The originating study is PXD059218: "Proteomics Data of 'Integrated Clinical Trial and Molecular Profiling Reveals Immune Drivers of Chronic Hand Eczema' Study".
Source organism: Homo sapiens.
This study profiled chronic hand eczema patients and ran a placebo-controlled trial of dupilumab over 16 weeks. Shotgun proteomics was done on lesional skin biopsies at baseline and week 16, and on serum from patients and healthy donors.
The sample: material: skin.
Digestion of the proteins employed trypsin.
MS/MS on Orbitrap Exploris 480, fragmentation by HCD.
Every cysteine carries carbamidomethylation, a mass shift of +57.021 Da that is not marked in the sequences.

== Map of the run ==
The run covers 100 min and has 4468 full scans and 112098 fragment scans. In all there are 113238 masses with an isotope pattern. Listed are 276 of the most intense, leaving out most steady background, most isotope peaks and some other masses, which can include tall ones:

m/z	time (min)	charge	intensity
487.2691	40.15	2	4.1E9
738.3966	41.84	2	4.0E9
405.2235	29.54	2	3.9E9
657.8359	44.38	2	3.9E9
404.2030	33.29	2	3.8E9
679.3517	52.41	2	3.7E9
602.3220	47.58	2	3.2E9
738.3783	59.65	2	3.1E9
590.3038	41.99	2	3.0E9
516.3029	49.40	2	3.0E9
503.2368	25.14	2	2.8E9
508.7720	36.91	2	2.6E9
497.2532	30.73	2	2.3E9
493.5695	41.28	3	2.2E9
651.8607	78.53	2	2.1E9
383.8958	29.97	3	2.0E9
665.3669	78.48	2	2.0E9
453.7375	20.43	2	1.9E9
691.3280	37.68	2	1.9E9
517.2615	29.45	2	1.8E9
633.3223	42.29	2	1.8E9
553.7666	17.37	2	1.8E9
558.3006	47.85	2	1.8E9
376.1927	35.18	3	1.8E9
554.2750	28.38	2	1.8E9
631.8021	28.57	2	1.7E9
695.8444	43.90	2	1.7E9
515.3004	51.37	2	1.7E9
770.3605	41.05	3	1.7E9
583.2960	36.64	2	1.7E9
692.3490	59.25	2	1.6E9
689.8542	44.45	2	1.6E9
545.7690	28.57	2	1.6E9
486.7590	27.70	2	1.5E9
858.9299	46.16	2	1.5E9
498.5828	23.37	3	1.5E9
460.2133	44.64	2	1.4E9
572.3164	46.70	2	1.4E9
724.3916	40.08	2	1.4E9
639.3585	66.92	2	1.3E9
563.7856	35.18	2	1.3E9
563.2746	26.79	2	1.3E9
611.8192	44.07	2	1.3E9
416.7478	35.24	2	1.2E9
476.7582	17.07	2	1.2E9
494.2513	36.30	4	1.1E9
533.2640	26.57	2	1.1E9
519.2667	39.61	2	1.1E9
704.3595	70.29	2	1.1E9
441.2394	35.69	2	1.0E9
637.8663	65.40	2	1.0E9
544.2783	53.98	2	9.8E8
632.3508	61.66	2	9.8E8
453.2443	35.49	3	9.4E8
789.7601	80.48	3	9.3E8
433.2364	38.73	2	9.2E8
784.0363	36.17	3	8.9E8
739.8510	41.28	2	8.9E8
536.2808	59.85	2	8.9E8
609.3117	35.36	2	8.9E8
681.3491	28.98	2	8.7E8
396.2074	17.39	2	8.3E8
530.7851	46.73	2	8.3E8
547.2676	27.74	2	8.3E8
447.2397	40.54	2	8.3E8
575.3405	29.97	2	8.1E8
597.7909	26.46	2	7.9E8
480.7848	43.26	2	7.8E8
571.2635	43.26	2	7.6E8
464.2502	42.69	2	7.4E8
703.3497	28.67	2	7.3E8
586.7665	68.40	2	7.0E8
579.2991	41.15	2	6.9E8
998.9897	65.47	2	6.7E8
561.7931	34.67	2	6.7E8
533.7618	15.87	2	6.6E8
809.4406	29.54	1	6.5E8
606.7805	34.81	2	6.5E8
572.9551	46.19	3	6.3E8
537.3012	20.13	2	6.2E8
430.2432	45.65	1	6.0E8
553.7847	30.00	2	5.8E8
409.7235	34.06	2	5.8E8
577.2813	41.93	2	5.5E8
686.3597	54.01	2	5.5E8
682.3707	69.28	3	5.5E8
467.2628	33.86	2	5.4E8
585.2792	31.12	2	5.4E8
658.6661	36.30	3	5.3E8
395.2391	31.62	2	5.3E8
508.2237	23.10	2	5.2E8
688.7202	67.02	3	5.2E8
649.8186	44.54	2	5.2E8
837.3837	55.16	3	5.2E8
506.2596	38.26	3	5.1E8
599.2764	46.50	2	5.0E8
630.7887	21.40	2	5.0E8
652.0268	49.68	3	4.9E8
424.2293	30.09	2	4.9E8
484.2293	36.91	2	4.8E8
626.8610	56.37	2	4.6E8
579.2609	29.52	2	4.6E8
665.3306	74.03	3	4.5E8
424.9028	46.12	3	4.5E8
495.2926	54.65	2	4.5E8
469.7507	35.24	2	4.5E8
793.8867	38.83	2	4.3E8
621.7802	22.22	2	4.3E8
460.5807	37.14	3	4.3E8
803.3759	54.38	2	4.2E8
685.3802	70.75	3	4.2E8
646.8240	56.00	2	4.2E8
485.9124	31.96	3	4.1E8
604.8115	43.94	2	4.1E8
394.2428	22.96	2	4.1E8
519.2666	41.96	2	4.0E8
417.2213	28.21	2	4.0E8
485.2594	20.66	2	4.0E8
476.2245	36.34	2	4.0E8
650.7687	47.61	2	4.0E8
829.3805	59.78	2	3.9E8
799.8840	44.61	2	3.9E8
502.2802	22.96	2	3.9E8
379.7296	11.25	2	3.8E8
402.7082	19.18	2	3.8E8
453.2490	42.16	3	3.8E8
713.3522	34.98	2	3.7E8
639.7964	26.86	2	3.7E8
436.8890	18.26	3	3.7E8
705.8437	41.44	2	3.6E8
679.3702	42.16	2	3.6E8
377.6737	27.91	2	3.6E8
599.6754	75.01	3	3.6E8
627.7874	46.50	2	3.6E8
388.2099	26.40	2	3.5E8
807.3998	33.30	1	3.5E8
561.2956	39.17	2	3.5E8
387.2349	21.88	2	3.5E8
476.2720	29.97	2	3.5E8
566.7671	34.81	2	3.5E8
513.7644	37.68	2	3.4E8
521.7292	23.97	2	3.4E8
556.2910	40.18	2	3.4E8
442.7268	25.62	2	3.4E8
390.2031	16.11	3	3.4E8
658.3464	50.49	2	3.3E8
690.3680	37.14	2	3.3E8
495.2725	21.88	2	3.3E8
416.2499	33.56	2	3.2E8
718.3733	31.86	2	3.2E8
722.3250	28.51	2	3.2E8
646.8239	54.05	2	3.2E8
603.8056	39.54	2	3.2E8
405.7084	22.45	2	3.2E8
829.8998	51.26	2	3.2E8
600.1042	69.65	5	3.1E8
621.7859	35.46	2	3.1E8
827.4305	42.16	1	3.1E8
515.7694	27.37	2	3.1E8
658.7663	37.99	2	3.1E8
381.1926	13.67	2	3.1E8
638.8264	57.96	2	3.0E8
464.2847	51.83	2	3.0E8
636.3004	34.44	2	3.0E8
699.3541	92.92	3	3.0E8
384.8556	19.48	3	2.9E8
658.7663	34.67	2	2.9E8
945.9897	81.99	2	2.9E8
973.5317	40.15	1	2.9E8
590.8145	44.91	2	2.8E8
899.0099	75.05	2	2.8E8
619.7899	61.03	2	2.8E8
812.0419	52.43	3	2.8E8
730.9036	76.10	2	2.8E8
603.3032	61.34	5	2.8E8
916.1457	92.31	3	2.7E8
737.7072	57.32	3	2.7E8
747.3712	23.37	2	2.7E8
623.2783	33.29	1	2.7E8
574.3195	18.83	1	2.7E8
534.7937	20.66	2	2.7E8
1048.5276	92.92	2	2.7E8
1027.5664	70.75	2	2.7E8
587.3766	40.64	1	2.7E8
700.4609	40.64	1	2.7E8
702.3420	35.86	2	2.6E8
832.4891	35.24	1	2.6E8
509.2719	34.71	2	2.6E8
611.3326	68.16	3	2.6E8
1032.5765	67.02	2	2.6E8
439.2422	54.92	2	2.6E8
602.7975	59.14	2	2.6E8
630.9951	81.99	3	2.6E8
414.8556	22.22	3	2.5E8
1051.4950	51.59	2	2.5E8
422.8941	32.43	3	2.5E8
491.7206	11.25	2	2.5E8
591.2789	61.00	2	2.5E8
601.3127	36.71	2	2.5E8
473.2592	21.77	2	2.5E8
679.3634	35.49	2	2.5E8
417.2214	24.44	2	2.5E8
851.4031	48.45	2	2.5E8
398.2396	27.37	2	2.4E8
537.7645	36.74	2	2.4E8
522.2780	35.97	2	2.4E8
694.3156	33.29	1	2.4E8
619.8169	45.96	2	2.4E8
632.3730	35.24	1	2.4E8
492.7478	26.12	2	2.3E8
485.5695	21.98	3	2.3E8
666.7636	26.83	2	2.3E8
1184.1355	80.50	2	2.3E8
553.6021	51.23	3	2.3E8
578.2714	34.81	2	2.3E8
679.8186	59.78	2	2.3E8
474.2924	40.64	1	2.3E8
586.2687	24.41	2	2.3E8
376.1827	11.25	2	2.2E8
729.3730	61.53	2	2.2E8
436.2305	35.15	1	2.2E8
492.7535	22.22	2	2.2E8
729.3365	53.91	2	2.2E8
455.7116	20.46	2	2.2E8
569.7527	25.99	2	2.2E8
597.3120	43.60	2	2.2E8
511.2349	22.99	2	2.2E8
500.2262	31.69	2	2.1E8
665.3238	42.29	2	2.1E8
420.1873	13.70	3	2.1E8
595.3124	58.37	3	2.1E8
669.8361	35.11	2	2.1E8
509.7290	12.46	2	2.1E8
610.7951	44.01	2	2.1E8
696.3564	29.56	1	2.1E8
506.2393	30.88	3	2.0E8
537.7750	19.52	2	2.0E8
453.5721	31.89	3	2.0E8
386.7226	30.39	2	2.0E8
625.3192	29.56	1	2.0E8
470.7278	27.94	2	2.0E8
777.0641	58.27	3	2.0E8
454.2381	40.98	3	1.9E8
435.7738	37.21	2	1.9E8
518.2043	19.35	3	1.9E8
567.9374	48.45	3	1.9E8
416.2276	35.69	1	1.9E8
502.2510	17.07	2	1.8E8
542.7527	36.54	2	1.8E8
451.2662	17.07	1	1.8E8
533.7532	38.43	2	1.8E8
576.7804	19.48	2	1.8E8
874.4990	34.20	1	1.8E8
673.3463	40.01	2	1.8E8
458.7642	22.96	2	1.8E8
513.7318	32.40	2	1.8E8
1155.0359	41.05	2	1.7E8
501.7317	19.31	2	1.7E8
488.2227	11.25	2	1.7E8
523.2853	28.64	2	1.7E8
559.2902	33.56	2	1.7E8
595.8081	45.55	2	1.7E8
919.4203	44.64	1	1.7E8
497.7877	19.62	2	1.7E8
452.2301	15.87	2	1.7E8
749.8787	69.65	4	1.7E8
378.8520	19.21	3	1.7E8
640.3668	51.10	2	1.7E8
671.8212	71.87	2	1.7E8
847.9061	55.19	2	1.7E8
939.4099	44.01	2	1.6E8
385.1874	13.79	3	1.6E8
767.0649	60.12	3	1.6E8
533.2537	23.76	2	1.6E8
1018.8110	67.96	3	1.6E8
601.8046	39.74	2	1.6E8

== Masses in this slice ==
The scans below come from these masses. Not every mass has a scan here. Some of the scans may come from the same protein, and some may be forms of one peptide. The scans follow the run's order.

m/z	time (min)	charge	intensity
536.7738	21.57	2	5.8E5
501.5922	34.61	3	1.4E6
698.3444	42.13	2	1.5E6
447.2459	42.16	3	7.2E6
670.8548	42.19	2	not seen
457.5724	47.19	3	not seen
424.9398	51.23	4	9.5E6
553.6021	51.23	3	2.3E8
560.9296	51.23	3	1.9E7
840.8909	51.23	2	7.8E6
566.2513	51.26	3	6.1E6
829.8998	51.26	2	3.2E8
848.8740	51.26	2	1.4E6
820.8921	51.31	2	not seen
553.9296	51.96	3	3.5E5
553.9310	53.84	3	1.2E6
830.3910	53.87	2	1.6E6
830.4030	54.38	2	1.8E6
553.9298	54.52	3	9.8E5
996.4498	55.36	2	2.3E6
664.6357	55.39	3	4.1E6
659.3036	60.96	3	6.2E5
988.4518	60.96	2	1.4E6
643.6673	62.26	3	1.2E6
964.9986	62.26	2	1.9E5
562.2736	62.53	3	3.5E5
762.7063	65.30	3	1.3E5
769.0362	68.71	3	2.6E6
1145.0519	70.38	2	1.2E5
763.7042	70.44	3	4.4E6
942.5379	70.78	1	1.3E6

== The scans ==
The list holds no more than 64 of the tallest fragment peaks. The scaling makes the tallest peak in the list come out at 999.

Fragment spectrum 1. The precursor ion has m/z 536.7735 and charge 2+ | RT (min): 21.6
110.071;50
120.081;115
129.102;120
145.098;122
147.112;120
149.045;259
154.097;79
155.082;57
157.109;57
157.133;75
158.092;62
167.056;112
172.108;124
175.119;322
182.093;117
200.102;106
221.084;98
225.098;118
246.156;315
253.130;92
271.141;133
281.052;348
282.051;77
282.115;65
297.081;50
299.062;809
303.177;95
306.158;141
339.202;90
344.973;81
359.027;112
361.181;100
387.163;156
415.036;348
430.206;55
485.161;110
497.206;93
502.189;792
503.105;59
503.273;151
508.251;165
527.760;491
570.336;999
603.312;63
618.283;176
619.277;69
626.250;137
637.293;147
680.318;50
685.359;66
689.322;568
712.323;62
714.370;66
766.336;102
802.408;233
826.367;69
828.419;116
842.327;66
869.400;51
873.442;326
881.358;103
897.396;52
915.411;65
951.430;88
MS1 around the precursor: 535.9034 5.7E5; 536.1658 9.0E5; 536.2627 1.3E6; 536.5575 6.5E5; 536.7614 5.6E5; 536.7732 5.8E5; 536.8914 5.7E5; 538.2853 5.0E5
Labelled peaks: 157.109: y1-H2O, 158.092: y1-NH3, 172.108: a2, 175.119: y1, 182.093: b2-H2O, 200.102: b2, 253.130: b3-H2O, 271.141: b3, 303.177: y2, 527.760: parent-H2O 2+, 618.283: y5, 689.322: y6, 802.408: y7, 873.442: y8
Best hit: QAAIADAEQR
Confidence: very high
Protein: Keratin, type II cytoskeletal 6A (KRT6A, P02538) (or a close relative)

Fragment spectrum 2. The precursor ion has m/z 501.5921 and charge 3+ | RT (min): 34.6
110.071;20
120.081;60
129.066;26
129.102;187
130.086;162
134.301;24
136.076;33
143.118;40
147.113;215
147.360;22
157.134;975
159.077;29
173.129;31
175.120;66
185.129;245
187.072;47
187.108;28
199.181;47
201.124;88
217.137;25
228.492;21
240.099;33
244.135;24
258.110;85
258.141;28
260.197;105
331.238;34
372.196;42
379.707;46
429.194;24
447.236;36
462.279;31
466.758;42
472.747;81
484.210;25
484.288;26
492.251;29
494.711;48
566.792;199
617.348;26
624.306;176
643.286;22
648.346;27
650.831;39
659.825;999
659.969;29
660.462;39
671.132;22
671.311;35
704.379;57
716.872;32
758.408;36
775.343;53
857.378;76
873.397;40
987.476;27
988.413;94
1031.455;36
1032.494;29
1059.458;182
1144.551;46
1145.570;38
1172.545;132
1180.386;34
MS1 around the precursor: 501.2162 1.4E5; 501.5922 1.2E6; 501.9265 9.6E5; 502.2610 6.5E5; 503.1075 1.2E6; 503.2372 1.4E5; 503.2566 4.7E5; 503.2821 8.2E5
Labelled peaks: 129.102: y1-H2O, 130.086: y1-NH3, 147.113: y1, 157.134: a2, 159.077: internal AD-CO, 185.129: b2, 187.072: internal AD, 240.099: internal EQ-H2O, 258.110: internal EQ, 260.197: y2, 331.238: y3, 462.279: y4, 466.758: y8 2+, 566.792: y10 2+, 624.306: y11 2+, 648.346: y6, 659.825: y12 2+, 1172.545: b11
Best hit: AIADAEQRGEMALK
Confidence: very high
Protein: Keratin, type II cytoskeletal 6A (KRT6A, P02538) (or a close relative)

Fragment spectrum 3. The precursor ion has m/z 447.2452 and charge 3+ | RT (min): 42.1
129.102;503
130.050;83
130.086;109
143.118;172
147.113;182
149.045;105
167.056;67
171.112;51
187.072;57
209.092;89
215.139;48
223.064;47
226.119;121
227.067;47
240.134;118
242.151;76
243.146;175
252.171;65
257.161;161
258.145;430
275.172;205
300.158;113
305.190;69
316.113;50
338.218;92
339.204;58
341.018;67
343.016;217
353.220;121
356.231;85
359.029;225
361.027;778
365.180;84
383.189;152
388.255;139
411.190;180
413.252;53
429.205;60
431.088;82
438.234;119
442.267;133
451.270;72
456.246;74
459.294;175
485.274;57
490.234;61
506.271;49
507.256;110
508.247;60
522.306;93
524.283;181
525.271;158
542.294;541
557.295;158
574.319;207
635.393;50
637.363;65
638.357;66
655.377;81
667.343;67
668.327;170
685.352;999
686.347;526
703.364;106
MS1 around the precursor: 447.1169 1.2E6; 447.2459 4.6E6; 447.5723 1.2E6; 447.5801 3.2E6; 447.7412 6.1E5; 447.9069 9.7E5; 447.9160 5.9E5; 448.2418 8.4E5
Labelled peaks: 129.102: y1-H2O, 130.086: y1-NH3, 143.118: internal GL-CO, 147.113: y1, 171.112: internal GL, 187.072: internal EG, 226.119: b2-NH3, 227.067: internal E[Dehydrated]D, 242.151: internal LQ, 243.146: b2, 257.161: y2-H2O, 258.145: y2-NH3, 275.172: y2, 300.158: internal LEG, 338.218: b3-H2O, 339.204: b3-NH3, 356.231: b3, 388.255: y3, 411.190: internal EGLE[Dehydrated], 442.267: y4-NH3, 459.294: y4, 485.274: b4, 524.283: b5-H2O, 525.271: b5-NH3, 542.294: b5, 557.295: y5-NH3, 574.319: y5, 637.363: b6-H2O, 638.357: b6-NH3, 655.377: b6, 667.343: y6-H2O, 668.327: y6-NH3, 685.352: y6
Best hit: NKLEGLE[Dehydrated]DALQK
Confidence: high
Protein: Keratin, type II cytoskeletal 6A (KRT6A, P02538) (or a close relative)

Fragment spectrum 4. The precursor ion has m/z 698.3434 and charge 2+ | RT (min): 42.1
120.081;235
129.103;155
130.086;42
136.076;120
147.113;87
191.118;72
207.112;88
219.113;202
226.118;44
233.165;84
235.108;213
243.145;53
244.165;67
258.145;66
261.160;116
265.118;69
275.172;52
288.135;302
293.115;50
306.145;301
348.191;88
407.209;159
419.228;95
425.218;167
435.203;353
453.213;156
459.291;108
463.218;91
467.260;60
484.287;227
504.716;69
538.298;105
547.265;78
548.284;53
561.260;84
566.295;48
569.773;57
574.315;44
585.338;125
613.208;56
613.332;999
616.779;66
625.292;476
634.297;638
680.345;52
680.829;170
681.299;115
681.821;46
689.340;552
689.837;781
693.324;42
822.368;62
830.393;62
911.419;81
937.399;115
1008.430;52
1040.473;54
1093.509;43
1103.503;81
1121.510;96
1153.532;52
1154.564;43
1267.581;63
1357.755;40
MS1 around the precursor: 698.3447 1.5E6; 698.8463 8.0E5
Relative to scan 3, this peptide measures about 55.96 Da heavier. Shared peaks include scan 3's b2, y1, y2, y4 and y5.
Labelled peaks: 129.103: y1-H2O, 130.086: y1-NH3, 147.113: y1, 226.118: b2-NH3, 243.145: b2, 258.145: y2-NH3, 275.172: y2, 459.291: y4, 467.260: b4-H2O, 504.716: b9 2+, 561.260: b10 2+, 574.315: y5, 616.779: b11-NH3 2+, 625.292: b11 2+, 689.340: parent-H2O 2+, 689.837: parent-NH3 2+, 822.368: b7, 911.419: y8, 937.399: b8, 1008.430: b9, 1040.473: y9, 1103.503: b10-H2O, 1121.510: b10, 1153.532: y10
Best hit: NKLEGLEDALQK, carrying a calcium ion in place of two protons (+37.947 Da) at an undetermined site
Confidence: moderate
Could also be: KNLEGLEDALQK + a calcium ion in place of two protons (+37.947 Da) (site open) (very low)
Two adjacent residues could be the other way round.
Protein: Keratin, type II cytoskeletal 6A (KRT6A, P02538) (or a close relative), if the peptide is right

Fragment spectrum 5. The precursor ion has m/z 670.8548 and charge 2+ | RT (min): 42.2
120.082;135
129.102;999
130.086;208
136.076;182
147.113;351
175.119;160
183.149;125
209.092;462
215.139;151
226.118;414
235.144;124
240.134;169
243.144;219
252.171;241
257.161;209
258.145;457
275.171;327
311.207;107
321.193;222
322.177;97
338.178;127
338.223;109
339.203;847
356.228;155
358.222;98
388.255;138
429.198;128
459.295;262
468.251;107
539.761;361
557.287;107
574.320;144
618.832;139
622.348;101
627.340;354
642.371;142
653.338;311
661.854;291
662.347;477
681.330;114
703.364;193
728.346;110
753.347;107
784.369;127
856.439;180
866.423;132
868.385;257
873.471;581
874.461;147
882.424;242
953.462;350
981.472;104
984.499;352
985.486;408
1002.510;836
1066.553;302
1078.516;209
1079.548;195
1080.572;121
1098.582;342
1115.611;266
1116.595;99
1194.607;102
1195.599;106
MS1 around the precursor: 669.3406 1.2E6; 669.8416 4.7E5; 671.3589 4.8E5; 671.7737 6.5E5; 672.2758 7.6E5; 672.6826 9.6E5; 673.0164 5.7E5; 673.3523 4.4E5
Relative to scan 3, the neutral mass is about 0.98 Da heavier. Shared peaks include scan 3's y1, y2, y3, y4 and y5.
Labelled peaks: 129.102: y1-H2O, 130.086: y1-NH3, 147.113: y1, 209.092: b2-NH3, 226.118: b2, 257.161: y2-H2O, 258.145: y2-NH3, 275.171: y2, 311.207: a3, 321.193: b3-H2O, 322.177: b3-NH3, 339.203: b3, 388.255: y3, 429.198: internal EGLE, 459.295: y4, 468.251: b4, 557.287: y5-NH3, 574.320: y5, 622.348: y11 2+, 661.854: parent-H2O 2+, 662.347: parent-NH3 2+, 703.364: y6, 856.439: y8-NH3, 873.471: y8, 882.424: b8, 953.462: b9, 984.499: y9-H2O, 985.486: y9-NH3, 1002.510: y9, 1066.553: b10, 1098.582: y10-NH3, 1115.611: y10, 1194.607: b11
Best hit: N[Ammonia-loss]KLEGLEDALQK
Confidence: high
Protein: Keratin, type II cytoskeletal 6A (KRT6A, P02538) (or a close relative)

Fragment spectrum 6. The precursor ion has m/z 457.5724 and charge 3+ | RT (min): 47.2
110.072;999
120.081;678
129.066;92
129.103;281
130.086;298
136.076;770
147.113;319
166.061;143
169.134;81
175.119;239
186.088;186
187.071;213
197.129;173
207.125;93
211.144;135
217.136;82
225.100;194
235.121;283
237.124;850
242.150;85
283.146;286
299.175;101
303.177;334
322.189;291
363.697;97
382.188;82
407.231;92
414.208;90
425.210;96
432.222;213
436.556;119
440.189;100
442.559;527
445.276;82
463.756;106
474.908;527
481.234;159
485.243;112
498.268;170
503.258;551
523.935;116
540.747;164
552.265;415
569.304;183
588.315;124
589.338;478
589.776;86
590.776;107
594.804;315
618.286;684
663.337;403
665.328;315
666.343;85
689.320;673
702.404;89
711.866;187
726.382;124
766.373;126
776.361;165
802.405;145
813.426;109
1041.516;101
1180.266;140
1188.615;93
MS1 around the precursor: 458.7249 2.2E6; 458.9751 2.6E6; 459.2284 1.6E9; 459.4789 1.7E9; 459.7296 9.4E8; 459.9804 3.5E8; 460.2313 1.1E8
Compared with scan 1, the neutral mass is about 298.16 Da heavier. Recurring here: scan 1's y1, y2, y5, y6 and y7. Shifted by that mass: scan 1's b2 to 498.268 (b5 here), b3 to 569.304 (b6 here).
Labelled peaks: 175.119: y1, 186.088: b2, 299.175: b3, 303.177: y2, 414.208: y3-H2O, 432.222: y3, 481.234: b5-NH3, 485.243: y4-H2O, 498.268: b5, 503.258: y4, 569.304: b6, 618.286: y5, 689.320: y6, 802.405: y7
Best hit: ANLQAAIADAEQR
Confidence: very high
Protein: Keratin, type II cytoskeletal 6A (KRT6A, P02538) (or a close relative)

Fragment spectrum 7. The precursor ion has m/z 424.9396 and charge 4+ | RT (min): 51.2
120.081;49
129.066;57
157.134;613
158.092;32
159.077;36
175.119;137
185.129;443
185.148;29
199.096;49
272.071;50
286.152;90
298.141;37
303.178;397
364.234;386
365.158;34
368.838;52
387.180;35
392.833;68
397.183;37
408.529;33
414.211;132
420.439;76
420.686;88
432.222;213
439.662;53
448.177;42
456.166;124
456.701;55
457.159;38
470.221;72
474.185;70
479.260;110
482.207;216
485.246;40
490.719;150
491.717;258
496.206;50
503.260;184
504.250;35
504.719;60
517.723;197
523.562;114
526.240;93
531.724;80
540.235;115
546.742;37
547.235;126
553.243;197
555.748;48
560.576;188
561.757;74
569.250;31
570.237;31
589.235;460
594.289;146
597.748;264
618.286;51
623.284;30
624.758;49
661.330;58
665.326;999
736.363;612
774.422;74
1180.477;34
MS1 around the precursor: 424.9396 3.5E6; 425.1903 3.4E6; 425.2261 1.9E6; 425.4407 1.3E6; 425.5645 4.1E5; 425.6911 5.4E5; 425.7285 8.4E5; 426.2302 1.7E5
Against scan 6, the neutral mass is about 326.03 Da heavier. Shared peaks include scan 6's y1, y2, y3 and y4.
Labelled peaks: 158.092: y1-NH3, 175.119: y1, 272.071: b2-NH3, 286.152: y2-NH3, 303.178: y2, 414.211: y3-H2O, 420.439: parent-H2O 4+, 420.686: y7 2+, 432.222: y3, 456.166: b4-H2O, 457.159: b4-NH3, 474.185: b4, 485.246: y4-H2O, 491.717: y9 2+, 503.260: y4, 546.742: y10-H2O 2+, 547.235: y10-NH3 2+, 555.748: y10 2+, 569.250: b5-H2O, 570.237: b5-NH3
Best hit: QCANLQAAIADAEQR with a calcium ion in place of two protons (+37.947 Da) (unlocalised)
Confidence: high
Protein: Keratin, type II cytoskeletal 6A (KRT6A, P02538) (or a close relative)

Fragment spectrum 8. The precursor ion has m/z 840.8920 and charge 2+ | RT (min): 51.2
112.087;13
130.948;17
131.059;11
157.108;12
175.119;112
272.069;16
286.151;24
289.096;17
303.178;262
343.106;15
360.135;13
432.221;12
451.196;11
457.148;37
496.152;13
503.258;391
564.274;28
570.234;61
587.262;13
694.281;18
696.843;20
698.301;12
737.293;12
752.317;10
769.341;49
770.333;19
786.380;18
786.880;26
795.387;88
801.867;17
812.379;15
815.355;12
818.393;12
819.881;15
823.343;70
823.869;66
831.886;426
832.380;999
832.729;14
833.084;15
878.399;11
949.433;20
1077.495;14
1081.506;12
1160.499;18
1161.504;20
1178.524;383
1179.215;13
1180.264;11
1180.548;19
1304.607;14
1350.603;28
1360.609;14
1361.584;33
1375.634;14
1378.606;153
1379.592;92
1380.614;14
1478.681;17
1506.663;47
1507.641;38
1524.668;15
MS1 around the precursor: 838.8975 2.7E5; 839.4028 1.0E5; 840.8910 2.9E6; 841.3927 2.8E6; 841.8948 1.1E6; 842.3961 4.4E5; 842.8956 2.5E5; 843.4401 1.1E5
Compared with scan 7, this peptide measures about 15.96 Da lighter. The peaks in common include scan 7's y1, y2, y3 and y4.
Labelled peaks: 112.087: imm R-NH3, 157.108: y1-H2O, 175.119: y1, 272.069: b2-NH3, 286.151: y2-NH3, 289.096: b2, 303.178: y2, 343.106: b3-NH3, 360.135: b3, 432.221: y3, 457.148: b4-NH3, 503.258: y4, 570.234: b5-NH3, 587.262: b5, 694.281: y6-NH3, 696.843: y13 2+, 831.886: parent-H2O 2+, 832.380: parent-NH3 2+, 878.399: y8-NH3, 949.433: y9-NH3, 1077.495: y10-NH3, 1161.504: b11-NH3, 1178.524: b11, 1350.603: a13, 1361.584: b13-NH3, 1378.606: b13, 1506.663: b14
Best hit: QCANLQAAIADAEQR with a sodium ion in place of a proton (+21.982 Da) (unlocalised)
Confidence: high
Protein: Keratin, type II cytoskeletal 6A (KRT6A, P02538) (or a close relative)

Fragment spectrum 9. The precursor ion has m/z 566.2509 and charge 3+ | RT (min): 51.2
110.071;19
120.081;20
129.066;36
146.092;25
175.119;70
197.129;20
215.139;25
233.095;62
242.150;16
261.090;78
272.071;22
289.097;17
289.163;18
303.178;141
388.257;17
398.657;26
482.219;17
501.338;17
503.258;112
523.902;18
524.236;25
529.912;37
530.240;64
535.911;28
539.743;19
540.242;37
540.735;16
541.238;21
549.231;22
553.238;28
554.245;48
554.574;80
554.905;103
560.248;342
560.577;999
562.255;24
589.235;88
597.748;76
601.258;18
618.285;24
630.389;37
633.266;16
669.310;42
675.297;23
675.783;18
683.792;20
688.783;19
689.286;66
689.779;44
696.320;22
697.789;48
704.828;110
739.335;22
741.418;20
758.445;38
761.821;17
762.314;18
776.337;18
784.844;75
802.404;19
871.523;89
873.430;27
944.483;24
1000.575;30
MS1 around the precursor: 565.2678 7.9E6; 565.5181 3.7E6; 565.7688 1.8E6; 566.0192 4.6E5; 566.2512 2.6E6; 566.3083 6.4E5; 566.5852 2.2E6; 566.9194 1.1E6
Labelled peaks: nothing assigned
Best hit: no confident match

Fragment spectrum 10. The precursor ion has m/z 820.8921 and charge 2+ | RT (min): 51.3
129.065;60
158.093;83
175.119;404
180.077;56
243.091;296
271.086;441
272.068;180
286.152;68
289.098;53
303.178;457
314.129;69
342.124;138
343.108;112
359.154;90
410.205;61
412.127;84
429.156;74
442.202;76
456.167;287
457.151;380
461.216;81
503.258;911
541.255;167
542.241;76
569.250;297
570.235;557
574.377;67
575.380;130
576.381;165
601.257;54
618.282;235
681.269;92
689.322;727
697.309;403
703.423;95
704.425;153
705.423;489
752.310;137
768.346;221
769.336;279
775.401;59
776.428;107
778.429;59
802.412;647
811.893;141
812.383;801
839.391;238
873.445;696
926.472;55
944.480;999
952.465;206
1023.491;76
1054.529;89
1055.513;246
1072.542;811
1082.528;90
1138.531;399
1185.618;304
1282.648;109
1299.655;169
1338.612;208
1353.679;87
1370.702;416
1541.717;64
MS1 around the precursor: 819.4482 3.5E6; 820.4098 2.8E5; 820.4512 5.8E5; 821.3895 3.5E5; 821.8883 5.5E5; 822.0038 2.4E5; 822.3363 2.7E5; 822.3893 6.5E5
Labelled peaks: nothing assigned
Best hit: no confident match

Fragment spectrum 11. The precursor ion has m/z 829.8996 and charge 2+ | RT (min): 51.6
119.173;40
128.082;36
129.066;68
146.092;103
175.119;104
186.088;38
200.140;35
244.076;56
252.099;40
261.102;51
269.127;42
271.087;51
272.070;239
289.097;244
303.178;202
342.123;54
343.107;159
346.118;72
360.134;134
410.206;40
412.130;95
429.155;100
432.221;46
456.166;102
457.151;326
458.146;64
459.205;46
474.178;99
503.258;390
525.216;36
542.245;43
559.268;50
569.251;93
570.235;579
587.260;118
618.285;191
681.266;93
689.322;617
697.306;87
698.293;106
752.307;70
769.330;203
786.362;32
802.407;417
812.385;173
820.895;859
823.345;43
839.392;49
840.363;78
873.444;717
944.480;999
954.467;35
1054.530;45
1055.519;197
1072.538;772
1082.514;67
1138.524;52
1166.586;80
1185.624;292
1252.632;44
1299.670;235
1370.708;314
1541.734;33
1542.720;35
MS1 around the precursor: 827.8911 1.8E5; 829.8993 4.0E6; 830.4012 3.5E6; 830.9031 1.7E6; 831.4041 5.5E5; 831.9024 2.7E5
Relative to scan 8, the neutral mass is about 21.98 Da lighter. The peaks in common include scan 8's b2, b3, b5, y1, y2, y3 and y4.
Labelled peaks: 175.119: y1, 186.088: internal AN, 261.102: a2, 271.087: b2-H2O, 272.070: b2-NH3, 289.097: b2, 303.178: y2, 342.123: b3-H2O, 343.107: b3-NH3, 346.118: internal CAN, 360.134: b3, 432.221: y3, 456.166: b4-H2O, 457.151: b4-NH3, 459.205: internal CANL, 474.178: b4, 503.258: y4, 559.268: a5, 569.251: b5-H2O, 570.235: b5-NH3, 587.260: b5, 618.285: y5, 689.322: y6, 697.306: b6-H2O, 698.293: b6-NH3, 769.330: b7-NH3, 786.362: b7, 802.407: y7, 820.895: parent-H2O 2+, 839.392: b8-H2O, 840.363: b8-NH3, 873.444: y8, 944.480: y9, 1054.530: y10-H2O, 1055.519: y10-NH3, 1072.538: y10, 1138.524: b11-H2O, 1185.624: y11, 1299.670: y12, 1370.708: y13
Best hit: QCANLQAAIADAEQR
Confidence: very high
Protein: Keratin, type II cytoskeletal 6A (KRT6A, P02538) (or a close relative)

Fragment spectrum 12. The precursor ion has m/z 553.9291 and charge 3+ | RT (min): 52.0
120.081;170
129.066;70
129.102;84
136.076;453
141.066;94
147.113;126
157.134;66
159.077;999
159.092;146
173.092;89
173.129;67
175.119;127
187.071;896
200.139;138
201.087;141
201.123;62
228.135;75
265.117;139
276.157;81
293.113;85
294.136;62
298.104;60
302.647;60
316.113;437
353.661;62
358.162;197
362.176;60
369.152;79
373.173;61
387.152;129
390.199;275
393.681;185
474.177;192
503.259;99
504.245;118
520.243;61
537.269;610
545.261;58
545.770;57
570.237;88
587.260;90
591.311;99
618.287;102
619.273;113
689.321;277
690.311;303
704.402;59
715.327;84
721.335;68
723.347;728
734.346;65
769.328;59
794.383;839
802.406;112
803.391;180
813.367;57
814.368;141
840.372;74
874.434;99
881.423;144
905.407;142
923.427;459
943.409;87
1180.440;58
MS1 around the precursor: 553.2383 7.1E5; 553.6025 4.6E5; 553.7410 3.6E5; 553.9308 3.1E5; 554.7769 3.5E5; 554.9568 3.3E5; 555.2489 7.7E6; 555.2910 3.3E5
Compared with scan 11, this peptide measures about 0.98 Da heavier. Recurring here: scan 11's b4, b5 and y1. Shifted by that mass: that scan's y4 to 504.245, y5 to 619.273, y6 to 690.311, y7 to 803.391, y8 to 874.434.
Labelled peaks: 175.119: y1, 298.104: internal DAE-H2O, 316.113: internal DAE, 387.152: internal ADAE, 393.681: y7-NH3 2+, 474.177: b4, 504.245: y4, 537.269: y10 2+, 570.237: b5-NH3, 587.260: b5, 619.273: y5, 690.311: y6, 715.327: b6, 769.328: b7-NH3, 803.391: y7, 840.372: b8-NH3, 874.434: y8
Best hit: QCANLQAAIADAEQ[Deamidated]R
Confidence: high
Protein: Keratin, type II cytoskeletal 6A (KRT6A, P02538) (or a close relative)

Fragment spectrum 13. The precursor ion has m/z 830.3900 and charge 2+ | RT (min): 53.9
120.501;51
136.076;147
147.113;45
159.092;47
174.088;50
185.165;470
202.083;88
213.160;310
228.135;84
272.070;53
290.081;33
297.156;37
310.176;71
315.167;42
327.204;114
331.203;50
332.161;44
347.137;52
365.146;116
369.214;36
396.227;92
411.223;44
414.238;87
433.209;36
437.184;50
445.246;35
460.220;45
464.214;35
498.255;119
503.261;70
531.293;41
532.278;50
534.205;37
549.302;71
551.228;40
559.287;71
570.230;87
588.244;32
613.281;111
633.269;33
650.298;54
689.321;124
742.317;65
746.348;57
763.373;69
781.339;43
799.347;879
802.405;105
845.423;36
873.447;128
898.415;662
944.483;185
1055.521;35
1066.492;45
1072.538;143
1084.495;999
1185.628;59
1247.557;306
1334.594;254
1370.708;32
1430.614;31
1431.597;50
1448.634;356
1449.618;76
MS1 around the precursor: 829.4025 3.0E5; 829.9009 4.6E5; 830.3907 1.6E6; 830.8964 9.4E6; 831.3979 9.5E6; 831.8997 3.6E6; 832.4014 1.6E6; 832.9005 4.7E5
Compared with scan 11, the neutral mass is about 0.98 Da heavier. The peaks in common include scan 11's y4, y6, y7, y8, y9, y10, y11 and y13. Shifted by that mass: that scan's b2 to 290.081, b5 to 588.244.
Labelled peaks: 272.070: b2-H2O, 290.081: b2, 503.261: y4, 570.230: b5-H2O, 588.244: b5, 689.321: y6, 802.405: y7, 873.447: y8, 944.483: y9, 1055.521: y10-NH3, 1072.538: y10, 1185.628: y11, 1370.708: y13
Best hit: Q[Deamidated]CANLQAAIADAEQR
Confidence: high
Protein: Keratin, type II cytoskeletal 6A (KRT6A, P02538) (or a close relative)

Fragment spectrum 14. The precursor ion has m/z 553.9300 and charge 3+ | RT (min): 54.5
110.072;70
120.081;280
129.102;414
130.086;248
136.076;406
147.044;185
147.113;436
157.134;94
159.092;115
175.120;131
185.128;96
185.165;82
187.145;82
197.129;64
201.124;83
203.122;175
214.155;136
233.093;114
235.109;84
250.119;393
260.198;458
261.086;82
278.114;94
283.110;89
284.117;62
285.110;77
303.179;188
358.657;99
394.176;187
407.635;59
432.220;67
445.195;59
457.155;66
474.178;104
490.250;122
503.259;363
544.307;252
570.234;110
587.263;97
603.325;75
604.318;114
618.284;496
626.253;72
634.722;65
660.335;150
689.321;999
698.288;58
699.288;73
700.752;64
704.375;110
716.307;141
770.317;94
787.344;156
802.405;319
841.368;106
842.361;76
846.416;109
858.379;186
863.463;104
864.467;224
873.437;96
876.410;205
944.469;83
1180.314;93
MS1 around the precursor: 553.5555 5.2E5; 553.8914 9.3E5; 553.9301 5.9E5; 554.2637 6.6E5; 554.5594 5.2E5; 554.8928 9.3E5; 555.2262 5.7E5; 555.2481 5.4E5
Same precursor as scan 12, but 2 min later. A modification may sit on another residue here, which would move the fragments between the two sites. The peaks in common include scan 12's b4, b5 and y1.
Labelled peaks: 175.120: y1, 303.179: y2, 432.220: y3, 457.155: b4-NH3, 474.178: b4, 503.259: y4, 570.234: b5-NH3, 587.263: b5, 618.284: y5, 689.321: y6, 698.288: b6-H2O, 699.288: b6-NH3, 716.307: b6, 770.317: b7-NH3, 787.344: b7, 802.405: y7, 858.379: b8, 873.437: y8, 944.469: y9
Best hit: QCANLQ[Deamidated]AAIADAEQR
Confidence: high
Protein: Keratin, type II cytoskeletal 6A (KRT6A, P02538) (or a close relative)

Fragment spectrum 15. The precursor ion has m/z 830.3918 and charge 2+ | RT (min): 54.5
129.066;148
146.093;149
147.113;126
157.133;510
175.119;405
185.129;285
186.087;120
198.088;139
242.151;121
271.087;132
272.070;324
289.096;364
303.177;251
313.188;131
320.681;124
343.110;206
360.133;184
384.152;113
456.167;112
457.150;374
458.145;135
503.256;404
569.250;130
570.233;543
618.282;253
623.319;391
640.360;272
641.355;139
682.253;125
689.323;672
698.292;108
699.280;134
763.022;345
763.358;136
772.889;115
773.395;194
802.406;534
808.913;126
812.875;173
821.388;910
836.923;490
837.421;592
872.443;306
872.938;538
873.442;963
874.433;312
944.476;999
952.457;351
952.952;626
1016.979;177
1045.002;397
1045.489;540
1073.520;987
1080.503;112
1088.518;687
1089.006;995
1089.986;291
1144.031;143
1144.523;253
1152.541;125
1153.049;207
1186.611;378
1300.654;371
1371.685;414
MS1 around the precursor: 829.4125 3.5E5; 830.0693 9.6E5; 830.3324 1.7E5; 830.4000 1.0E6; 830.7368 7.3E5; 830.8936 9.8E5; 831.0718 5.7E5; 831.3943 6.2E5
The same neutral mass as scan 14, at another charge and at about the same time. Recurring here: scan 14's y1, y2, y4, y5, y6, y7, y8 and y9.
Labelled peaks: 157.133: internal AI-CO, 175.119: y1, 185.129: internal AI, 186.087: internal AN, 271.087: b2-H2O, 272.070: b2-NH3, 289.096: b2, 303.177: y2, 343.110: b3-NH3, 360.133: b3, 456.167: b4-H2O, 457.150: b4-NH3, 503.256: y4, 569.250: b5-H2O, 570.233: b5-NH3, 618.282: y5, 689.323: y6, 698.292: b6-H2O, 699.280: b6-NH3, 802.406: y7, 821.388: parent-H2O 2+, 873.442: y8, 944.476: y9, 1073.520: y10, 1186.611: y11, 1300.654: y12, 1371.685: y13
Best hit: QCANLQ[Deamidated]AAIADAEQR
Confidence: very high
Protein: Keratin, type II cytoskeletal 6A (KRT6A, P02538) (or a close relative)

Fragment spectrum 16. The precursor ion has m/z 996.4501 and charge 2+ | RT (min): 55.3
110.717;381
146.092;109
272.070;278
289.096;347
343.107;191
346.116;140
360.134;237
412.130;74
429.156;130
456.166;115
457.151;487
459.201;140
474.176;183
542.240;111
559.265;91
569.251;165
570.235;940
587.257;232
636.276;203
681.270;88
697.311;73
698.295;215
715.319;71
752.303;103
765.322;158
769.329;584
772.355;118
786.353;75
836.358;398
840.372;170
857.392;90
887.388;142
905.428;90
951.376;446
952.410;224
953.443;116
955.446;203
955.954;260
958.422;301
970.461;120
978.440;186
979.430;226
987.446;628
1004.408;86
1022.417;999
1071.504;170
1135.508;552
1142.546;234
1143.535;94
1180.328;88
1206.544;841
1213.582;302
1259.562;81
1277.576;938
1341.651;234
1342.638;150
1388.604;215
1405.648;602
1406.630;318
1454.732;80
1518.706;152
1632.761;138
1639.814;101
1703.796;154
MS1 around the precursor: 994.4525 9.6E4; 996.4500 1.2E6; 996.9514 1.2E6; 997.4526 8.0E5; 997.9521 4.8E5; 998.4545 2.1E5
Relative to scan 11, this peptide measures about 333.10 Da heavier. Shared peaks include that scan's b2, b3, b4, b5 and b7. Moved by the same mass: that scan's y2 to 636.276 (y5 here), y3 to 765.322 (y6 here), y4 to 836.358 (y7 here), y5 to 951.376 (y8 here), y6 to 1022.417 (y9 here).
Labelled peaks: 272.070: b2-NH3, 289.096: b2, 343.107: b3-NH3, 346.116: internal CAN, 360.134: b3, 456.166: b4-H2O, 457.151: b4-NH3, 459.201: internal CANL, 474.176: b4, 559.265: a5, 569.251: b5-H2O, 570.235: b5-NH3, 587.257: b5, 636.276: y5, 697.311: b6-H2O, 698.295: b6-NH3, 715.319: b6, 765.322: y6, 769.329: b7-NH3, 772.355: y7-CH4SO, 786.353: b7, 836.358: y7, 840.372: b8-NH3, 857.392: b8, 887.388: y8-CH4SO, 951.376: y8, 953.443: b9-NH3, 958.422: y9-CH4SO, 970.461: b9, 987.446: parent-H2O 2+, 1004.408: y9-H2O, 1022.417: y9, 1071.504: y10-CH4SO, 1135.508: y10, 1142.546: y11-CH4SO, 1206.544: y11, 1213.582: y12-CH4SO, 1259.562: y12-H2O, 1277.576: y12, 1388.604: y13-NH3, 1405.648: y13, 1518.706: y14, 1632.761: y15, 1703.796: y16
Best hit: QCANLQAAIADAEQRGEM[Oxidation]
Confidence: very high
Protein: Keratin, type II cytoskeletal 6A (KRT6A, P02538) (or a close relative)

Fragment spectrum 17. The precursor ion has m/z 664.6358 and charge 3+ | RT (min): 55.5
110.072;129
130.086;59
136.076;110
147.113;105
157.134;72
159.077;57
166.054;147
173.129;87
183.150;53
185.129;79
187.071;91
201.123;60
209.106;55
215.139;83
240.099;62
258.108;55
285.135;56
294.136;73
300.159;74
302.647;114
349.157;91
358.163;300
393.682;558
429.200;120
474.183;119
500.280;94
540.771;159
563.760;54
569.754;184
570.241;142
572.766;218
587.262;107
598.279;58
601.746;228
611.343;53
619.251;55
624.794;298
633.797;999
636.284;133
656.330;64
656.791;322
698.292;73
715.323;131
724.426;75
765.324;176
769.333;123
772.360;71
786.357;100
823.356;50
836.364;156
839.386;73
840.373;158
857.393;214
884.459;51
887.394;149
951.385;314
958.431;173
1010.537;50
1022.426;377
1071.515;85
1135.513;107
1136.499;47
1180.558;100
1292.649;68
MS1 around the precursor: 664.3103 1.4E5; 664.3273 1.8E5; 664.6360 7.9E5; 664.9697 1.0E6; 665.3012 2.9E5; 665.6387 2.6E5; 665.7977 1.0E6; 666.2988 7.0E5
The same neutral mass as scan 16, in a different charge state and at about the same time. Shared peaks include that scan's b7, b8, y5, y6, y7, y8, y9 and y10.
Labelled peaks: 166.054: y1, 258.108: internal ADA, 300.159: internal IAD, 474.183: b4, 570.241: b5-NH3, 587.262: b5, 619.251: y5-NH3, 636.284: y5, 698.292: b6-NH3, 715.323: b6, 765.324: y6, 769.333: b7-NH3, 772.360: y7-CH4SO, 786.357: b7, 836.364: y7, 839.386: b8-H2O, 840.373: b8-NH3, 857.393: b8, 887.394: y8-CH4SO, 951.385: y8, 958.431: y9-CH4SO, 1022.426: y9, 1071.515: y10-CH4SO, 1135.513: y10
Best hit: QCANLQAAIADAEQRGEM[Oxidation]
Confidence: very high
Protein: Keratin, type II cytoskeletal 6A (KRT6A, P02538) (or a close relative)

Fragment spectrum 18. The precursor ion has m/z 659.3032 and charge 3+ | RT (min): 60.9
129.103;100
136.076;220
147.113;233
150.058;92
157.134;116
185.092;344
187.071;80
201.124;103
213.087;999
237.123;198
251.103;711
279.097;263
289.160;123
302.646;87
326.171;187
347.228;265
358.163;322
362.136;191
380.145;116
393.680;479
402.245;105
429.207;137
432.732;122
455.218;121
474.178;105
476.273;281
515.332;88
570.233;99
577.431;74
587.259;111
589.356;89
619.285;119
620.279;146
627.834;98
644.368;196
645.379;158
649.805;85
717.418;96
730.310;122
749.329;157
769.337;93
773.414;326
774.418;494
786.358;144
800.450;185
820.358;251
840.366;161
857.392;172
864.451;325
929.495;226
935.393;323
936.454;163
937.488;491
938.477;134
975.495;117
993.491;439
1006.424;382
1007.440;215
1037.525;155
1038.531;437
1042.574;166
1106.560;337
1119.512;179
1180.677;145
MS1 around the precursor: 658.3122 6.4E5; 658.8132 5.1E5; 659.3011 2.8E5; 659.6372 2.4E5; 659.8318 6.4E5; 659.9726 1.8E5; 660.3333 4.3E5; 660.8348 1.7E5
Compared with scan 17, the neutral mass is about 16.00 Da lighter. The peaks in common include that scan's b4, b5, b7 and b8. Moved by the same mass: that scan's y1 to 150.058, y5 to 620.279, y6 to 749.329, y7 to 820.358, y8 to 935.393.
Labelled peaks: 150.058: y1, 279.097: y2, 474.178: b4, 570.233: b5-NH3, 587.259: b5, 620.279: y5, 749.329: y6, 769.337: b7-NH3, 786.358: b7, 820.358: y7, 840.366: b8-NH3, 857.392: b8, 935.393: y8, 1006.424: y9, 1119.512: y10
Best hit: QCANLQAAIADAEQRGEM
Confidence: very high
Protein: Keratin, type II cytoskeletal 6A (KRT6A, P02538) (or a close relative)

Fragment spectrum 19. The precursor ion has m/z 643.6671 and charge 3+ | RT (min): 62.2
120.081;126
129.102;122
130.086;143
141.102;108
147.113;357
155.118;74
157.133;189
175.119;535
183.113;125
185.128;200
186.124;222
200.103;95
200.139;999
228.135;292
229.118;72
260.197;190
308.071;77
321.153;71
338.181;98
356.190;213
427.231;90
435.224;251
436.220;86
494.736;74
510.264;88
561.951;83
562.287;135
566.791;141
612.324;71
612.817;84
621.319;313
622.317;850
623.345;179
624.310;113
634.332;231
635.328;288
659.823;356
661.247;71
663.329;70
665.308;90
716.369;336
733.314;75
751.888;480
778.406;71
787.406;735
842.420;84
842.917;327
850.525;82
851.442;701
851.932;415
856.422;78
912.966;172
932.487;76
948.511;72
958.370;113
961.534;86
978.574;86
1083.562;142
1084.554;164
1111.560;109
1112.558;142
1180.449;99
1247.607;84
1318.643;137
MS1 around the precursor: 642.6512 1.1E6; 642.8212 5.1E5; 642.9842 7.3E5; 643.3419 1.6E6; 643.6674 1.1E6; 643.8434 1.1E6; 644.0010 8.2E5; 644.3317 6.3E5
Compared with scan 2, the neutral mass is about 426.22 Da heavier. Recurring here: scan 2's y1, y2, y10 2+, y11 2+ and y12 2+.
Labelled peaks: 129.102: y1-H2O, 130.086: y1-NH3, 147.113: y1, 157.133: internal AI-CO, 185.128: internal AI, 200.103: internal QA, 200.139: a2, 228.135: b2, 260.197: y2, 338.181: b3-H2O, 356.190: b3, 427.231: b4, 566.791: y10 2+, 624.310: y11 2+, 659.823: y12 2+, 716.369: y13 2+, 751.888: y14 2+, 778.406: y15-H2O 2+, 787.406: y15 2+, 842.420: y16-H2O 2+, 842.917: y16-NH3 2+, 851.442: y16 2+, 932.487: y8, 1247.607: y11, 1318.643: y12
Best hit: NLQAAIADAEQRGEMALK
Confidence: very high
Protein: Keratin, type II cytoskeletal 6A (KRT6A, P02538) (or a close relative)

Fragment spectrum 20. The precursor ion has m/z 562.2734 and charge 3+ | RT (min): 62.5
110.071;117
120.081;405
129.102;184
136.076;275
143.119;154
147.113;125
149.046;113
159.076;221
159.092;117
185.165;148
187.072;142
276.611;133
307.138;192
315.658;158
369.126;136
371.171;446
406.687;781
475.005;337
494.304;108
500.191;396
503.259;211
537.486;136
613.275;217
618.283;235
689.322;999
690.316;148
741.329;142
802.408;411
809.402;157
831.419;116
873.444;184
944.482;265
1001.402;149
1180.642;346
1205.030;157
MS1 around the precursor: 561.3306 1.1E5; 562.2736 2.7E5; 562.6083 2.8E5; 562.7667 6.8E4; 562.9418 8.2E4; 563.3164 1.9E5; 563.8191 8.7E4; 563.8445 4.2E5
Against scan 11, the neutral mass is about 26.01 Da heavier. Recurring here: scan 11's y4, y5, y6, y7, y8 and y9. Shifted by that mass: that scan's b4 to 500.191, b5 to 613.275.
Labelled peaks: 369.126: b3-NH3, 500.191: b4, 503.259: y4, 613.275: b5, 618.283: y5, 689.322: y6, 741.329: b6, 802.408: y7, 873.444: y8, 944.482: y9
Best hit: [Delta:H(2)C(2)]-QCANLQAAIADAEQR
Confidence: high
Protein: Keratin, type II cytoskeletal 6A (KRT6A, P02538) (or a close relative)

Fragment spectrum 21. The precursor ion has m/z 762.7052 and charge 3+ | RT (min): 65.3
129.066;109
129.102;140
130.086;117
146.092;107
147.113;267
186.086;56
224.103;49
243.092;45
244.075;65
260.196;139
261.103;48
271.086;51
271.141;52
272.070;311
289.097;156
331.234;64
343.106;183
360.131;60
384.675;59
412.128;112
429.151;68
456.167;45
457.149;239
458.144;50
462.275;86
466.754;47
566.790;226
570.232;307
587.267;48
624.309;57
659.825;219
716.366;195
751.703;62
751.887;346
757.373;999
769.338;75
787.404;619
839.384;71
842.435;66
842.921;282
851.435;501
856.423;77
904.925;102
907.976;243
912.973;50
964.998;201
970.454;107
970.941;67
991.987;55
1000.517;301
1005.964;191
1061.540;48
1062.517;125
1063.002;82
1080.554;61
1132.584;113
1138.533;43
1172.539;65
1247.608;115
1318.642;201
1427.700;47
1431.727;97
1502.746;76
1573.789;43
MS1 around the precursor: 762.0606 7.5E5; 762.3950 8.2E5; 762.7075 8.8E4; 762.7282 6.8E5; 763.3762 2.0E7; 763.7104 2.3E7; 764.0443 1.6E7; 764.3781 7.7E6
Labelled peaks: 129.102: y1-H2O, 130.086: y1-NH3, 147.113: y1, 260.196: y2, 261.103: a2, 271.086: b2-H2O, 271.141: internal QAA, 272.070: b2-NH3, 289.097: b2, 331.234: y3, 343.106: b3-NH3, 360.131: b3, 456.167: b4-H2O, 457.149: b4-NH3, 570.232: b5-NH3, 587.267: b5, 769.338: b7-NH3, 839.384: b8-H2O, 904.925: b17 2+, 1138.533: b11
Best hit: QCANLQAAIAD[Dehydrated]AEQRGEM[Oxidation]ALK
Confidence: very low
Could also be: QCANLQAAIADAE[Dehydrated]QRGEM[Oxidation]ALK (very low); QCANLQAAIADAEQRGE[Dehydrated]M[Oxidation]ALK (very low)
Too few site-determining ions to place the modification firmly.
Protein: Keratin, type II cytoskeletal 6A (KRT6A, P02538) (or a close relative), if the peptide is right

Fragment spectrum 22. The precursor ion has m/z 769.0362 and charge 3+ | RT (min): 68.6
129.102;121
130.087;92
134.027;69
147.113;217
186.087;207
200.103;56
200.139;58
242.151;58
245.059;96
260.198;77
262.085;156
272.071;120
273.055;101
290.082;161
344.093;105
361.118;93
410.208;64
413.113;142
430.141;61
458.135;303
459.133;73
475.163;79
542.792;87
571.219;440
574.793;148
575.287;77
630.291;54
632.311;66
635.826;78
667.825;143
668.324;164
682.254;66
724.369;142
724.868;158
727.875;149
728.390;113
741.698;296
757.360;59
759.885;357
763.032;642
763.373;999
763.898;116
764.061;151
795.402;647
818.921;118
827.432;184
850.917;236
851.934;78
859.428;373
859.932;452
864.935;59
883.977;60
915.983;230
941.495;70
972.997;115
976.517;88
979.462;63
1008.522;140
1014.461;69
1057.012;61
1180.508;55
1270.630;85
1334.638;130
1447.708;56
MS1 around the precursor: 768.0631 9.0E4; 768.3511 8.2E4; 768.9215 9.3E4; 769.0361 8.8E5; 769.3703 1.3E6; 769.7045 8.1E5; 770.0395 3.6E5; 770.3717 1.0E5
Compared with scan 13, this peptide measures about 645.32 Da heavier. Shared peaks include scan 13's b2. Moved by the same mass: that scan's y6 to 1334.638 (y12 here), y7 to 1447.708 (y13 here).
Labelled peaks: 129.102: y1-H2O, 130.087: y1-NH3, 147.113: y1, 186.087: internal AN, 200.103: internal QA, 242.151: internal LQ, 260.198: y2, 262.085: a2, 272.071: b2-H2O, 273.055: b2-NH3, 290.082: b2, 344.093: b3-NH3, 361.118: b3, 458.135: b4-NH3, 475.163: b4, 542.792: y10-CH4SO 2+, 571.219: b5-NH3, 574.793: y10 2+, 632.311: y11 2+, 635.826: y12-CH4SO 2+, 667.825: y12 2+, 668.324: y12 2+ iso1, 724.369: y13 2+, 724.868: y13 2+ iso1, 759.885: y14 2+, 763.032: parent-H2O 3+, 763.373: parent-NH3 3+, 795.402: y15 2+, 827.432: y16-CH4SO 2+, 850.917: y16-NH3 2+, 859.428: y16 2+, 859.932: y16 2+ iso1, 883.977: y17-CH4SO 2+, 915.983: y17 2+, 972.997: y18 2+, 976.517: y19-CH4SO 2+, 1008.522: y19 2+, 1014.461: b19-H2O 2+, 1334.638: y12, 1447.708: y13
Best hit: Q[Deamidated]CANLQAAIADAEQRGEM[Oxidation]ALK
Confidence: very high
Protein: Keratin, type II cytoskeletal 6A (KRT6A, P02538) (or a close relative)

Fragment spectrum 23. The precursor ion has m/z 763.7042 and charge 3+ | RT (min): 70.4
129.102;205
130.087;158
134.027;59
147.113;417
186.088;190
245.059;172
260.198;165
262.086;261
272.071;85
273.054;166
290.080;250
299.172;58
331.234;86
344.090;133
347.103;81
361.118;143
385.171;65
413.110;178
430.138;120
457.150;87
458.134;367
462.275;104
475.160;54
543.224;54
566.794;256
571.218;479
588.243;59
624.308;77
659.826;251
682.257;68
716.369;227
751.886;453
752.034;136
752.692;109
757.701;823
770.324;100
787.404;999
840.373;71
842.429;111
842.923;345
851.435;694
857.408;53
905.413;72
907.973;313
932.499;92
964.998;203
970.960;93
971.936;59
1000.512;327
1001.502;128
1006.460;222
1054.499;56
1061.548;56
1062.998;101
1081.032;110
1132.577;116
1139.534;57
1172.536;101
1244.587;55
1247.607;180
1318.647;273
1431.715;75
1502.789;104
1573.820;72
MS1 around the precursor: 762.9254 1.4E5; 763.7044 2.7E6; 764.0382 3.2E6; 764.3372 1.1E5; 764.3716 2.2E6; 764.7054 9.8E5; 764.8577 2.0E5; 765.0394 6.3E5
Compared with scan 22, the neutral mass is about 16.00 Da lighter. Shared peaks include scan 22's b2, b3, b4, y1 and y2. Moved by the same mass, divided by the ion's charge: scan 22's y10 2+ to 566.794, y11 2+ to 624.308, y12 to 1318.647, y12 2+ to 659.826, y13 2+ to 716.369.
Labelled peaks: 129.102: y1-H2O, 130.087: y1-NH3, 147.113: y1, 186.088: internal AN, 260.198: y2, 262.086: a2, 272.071: b2-H2O, 273.054: b2-NH3, 290.080: b2, 299.172: internal ANL, 331.234: y3, 344.090: b3-NH3, 361.118: b3, 457.150: b4-H2O, 458.134: b4-NH3, 462.275: y4, 475.160: b4, 566.794: y10 2+, 571.218: b5-NH3, 588.243: b5, 624.308: y11 2+, 659.826: y12 2+, 716.369: y13 2+, 751.886: y14 2+, 757.701: parent-H2O 3+, 787.404: y15 2+, 840.373: b8-H2O, 842.429: y16-H2O 2+, 842.923: y16-NH3 2+, 851.435: y16 2+, 905.413: b17-H2O 2+, 907.973: y17 2+, 932.499: y8, 964.998: y18 2+, 1000.512: y19 2+, 1006.460: b19-H2O 2+, 1061.548: y9, 1062.998: b20-H2O 2+, 1132.577: y10, 1247.607: y11, 1318.647: y12
Best hit: Q[Deamidated]CANLQAAIADAEQRGEMALK
Confidence: very high
Protein: Keratin, type II cytoskeletal 6A (KRT6A, P02538) (or a close relative)

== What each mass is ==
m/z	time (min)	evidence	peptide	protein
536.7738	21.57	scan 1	QAAIADAEQR	KRT6A (or a close relative)
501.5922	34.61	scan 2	AIADAEQRGEMALK	KRT6A (or a close relative)
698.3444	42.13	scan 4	NKLEGLEDALQK plus a calcium ion in place of two protons (+37.947 Da), site not determined (uncertain)	KRT6A (or a close relative), if the peptide is right
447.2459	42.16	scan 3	NKLEGLE[Dehydrated]DALQK	KRT6A (or a close relative)
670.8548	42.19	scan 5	N[Ammonia-loss]KLEGLEDALQK	KRT6A (or a close relative)
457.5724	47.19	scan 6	ANLQAAIADAEQR	KRT6A (or a close relative)
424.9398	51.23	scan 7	QCANLQAAIADAEQR + a calcium ion in place of two protons (+37.947 Da) (site open)	KRT6A (or a close relative)
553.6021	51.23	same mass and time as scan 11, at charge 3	QCANLQAAIADAEQR	KRT6A (or a close relative)
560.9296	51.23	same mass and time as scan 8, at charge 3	QCANLQAAIADAEQR, carrying a sodium ion in place of a proton (+21.982 Da) at an undetermined site	KRT6A (or a close relative)
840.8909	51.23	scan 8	QCANLQAAIADAEQR, carrying a sodium ion in place of a proton (+21.982 Da) at an undetermined site	KRT6A (or a close relative)
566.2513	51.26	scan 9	no label	-
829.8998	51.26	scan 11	QCANLQAAIADAEQR	KRT6A (or a close relative)
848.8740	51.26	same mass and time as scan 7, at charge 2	QCANLQAAIADAEQR and a calcium ion in place of two protons (+37.947 Da), position not fixed by the fragments	KRT6A (or a close relative)
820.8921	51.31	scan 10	no label	-
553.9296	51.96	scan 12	QCANLQAAIADAEQ[Deamidated]R	KRT6A (or a close relative)
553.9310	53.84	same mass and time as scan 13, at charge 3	Q[Deamidated]CANLQAAIADAEQR	KRT6A (or a close relative)
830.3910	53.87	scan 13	Q[Deamidated]CANLQAAIADAEQR	KRT6A (or a close relative)
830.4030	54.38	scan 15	QCANLQ[Deamidated]AAIADAEQR	KRT6A (or a close relative)
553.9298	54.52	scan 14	QCANLQ[Deamidated]AAIADAEQR	KRT6A (or a close relative)
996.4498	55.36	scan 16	QCANLQAAIADAEQRGEM[Oxidation]	KRT6A (or a close relative)
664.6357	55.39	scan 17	QCANLQAAIADAEQRGEM[Oxidation]	KRT6A (or a close relative)
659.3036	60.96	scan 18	QCANLQAAIADAEQRGEM	KRT6A (or a close relative)
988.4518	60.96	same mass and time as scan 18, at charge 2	QCANLQAAIADAEQRGEM	KRT6A (or a close relative)
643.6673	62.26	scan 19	NLQAAIADAEQRGEMALK	KRT6A (or a close relative)
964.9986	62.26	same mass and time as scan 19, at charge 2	NLQAAIADAEQRGEMALK	KRT6A (or a close relative)
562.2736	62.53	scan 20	[Delta:H(2)C(2)]-QCANLQAAIADAEQR	KRT6A (or a close relative)
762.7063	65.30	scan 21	QCANLQAAIAD[Dehydrated]AEQRGEM[Oxidation]ALK (only a guess)	KRT6A (or a close relative), if the peptide is right
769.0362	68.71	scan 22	Q[Deamidated]CANLQAAIADAEQRGEM[Oxidation]ALK	KRT6A (or a close relative)
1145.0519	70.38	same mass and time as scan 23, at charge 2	Q[Deamidated]CANLQAAIADAEQRGEMALK	KRT6A (or a close relative)
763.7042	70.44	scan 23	Q[Deamidated]CANLQAAIADAEQRGEMALK	KRT6A (or a close relative)
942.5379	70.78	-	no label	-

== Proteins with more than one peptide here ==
- Scans 1, 2, 3, 5, 6, 7, 8, 11, 12, 13, 14, 15, 16, 17, 18, 19, 20, 22 and 23: 8 peptides of Keratin, type II cytoskeletal 6A (KRT6A, P02538). These scans cover residues 401-421 and 425-436 of its 564 residues. Each could also come from a close relative. Scans 4 and 21 may belong here too.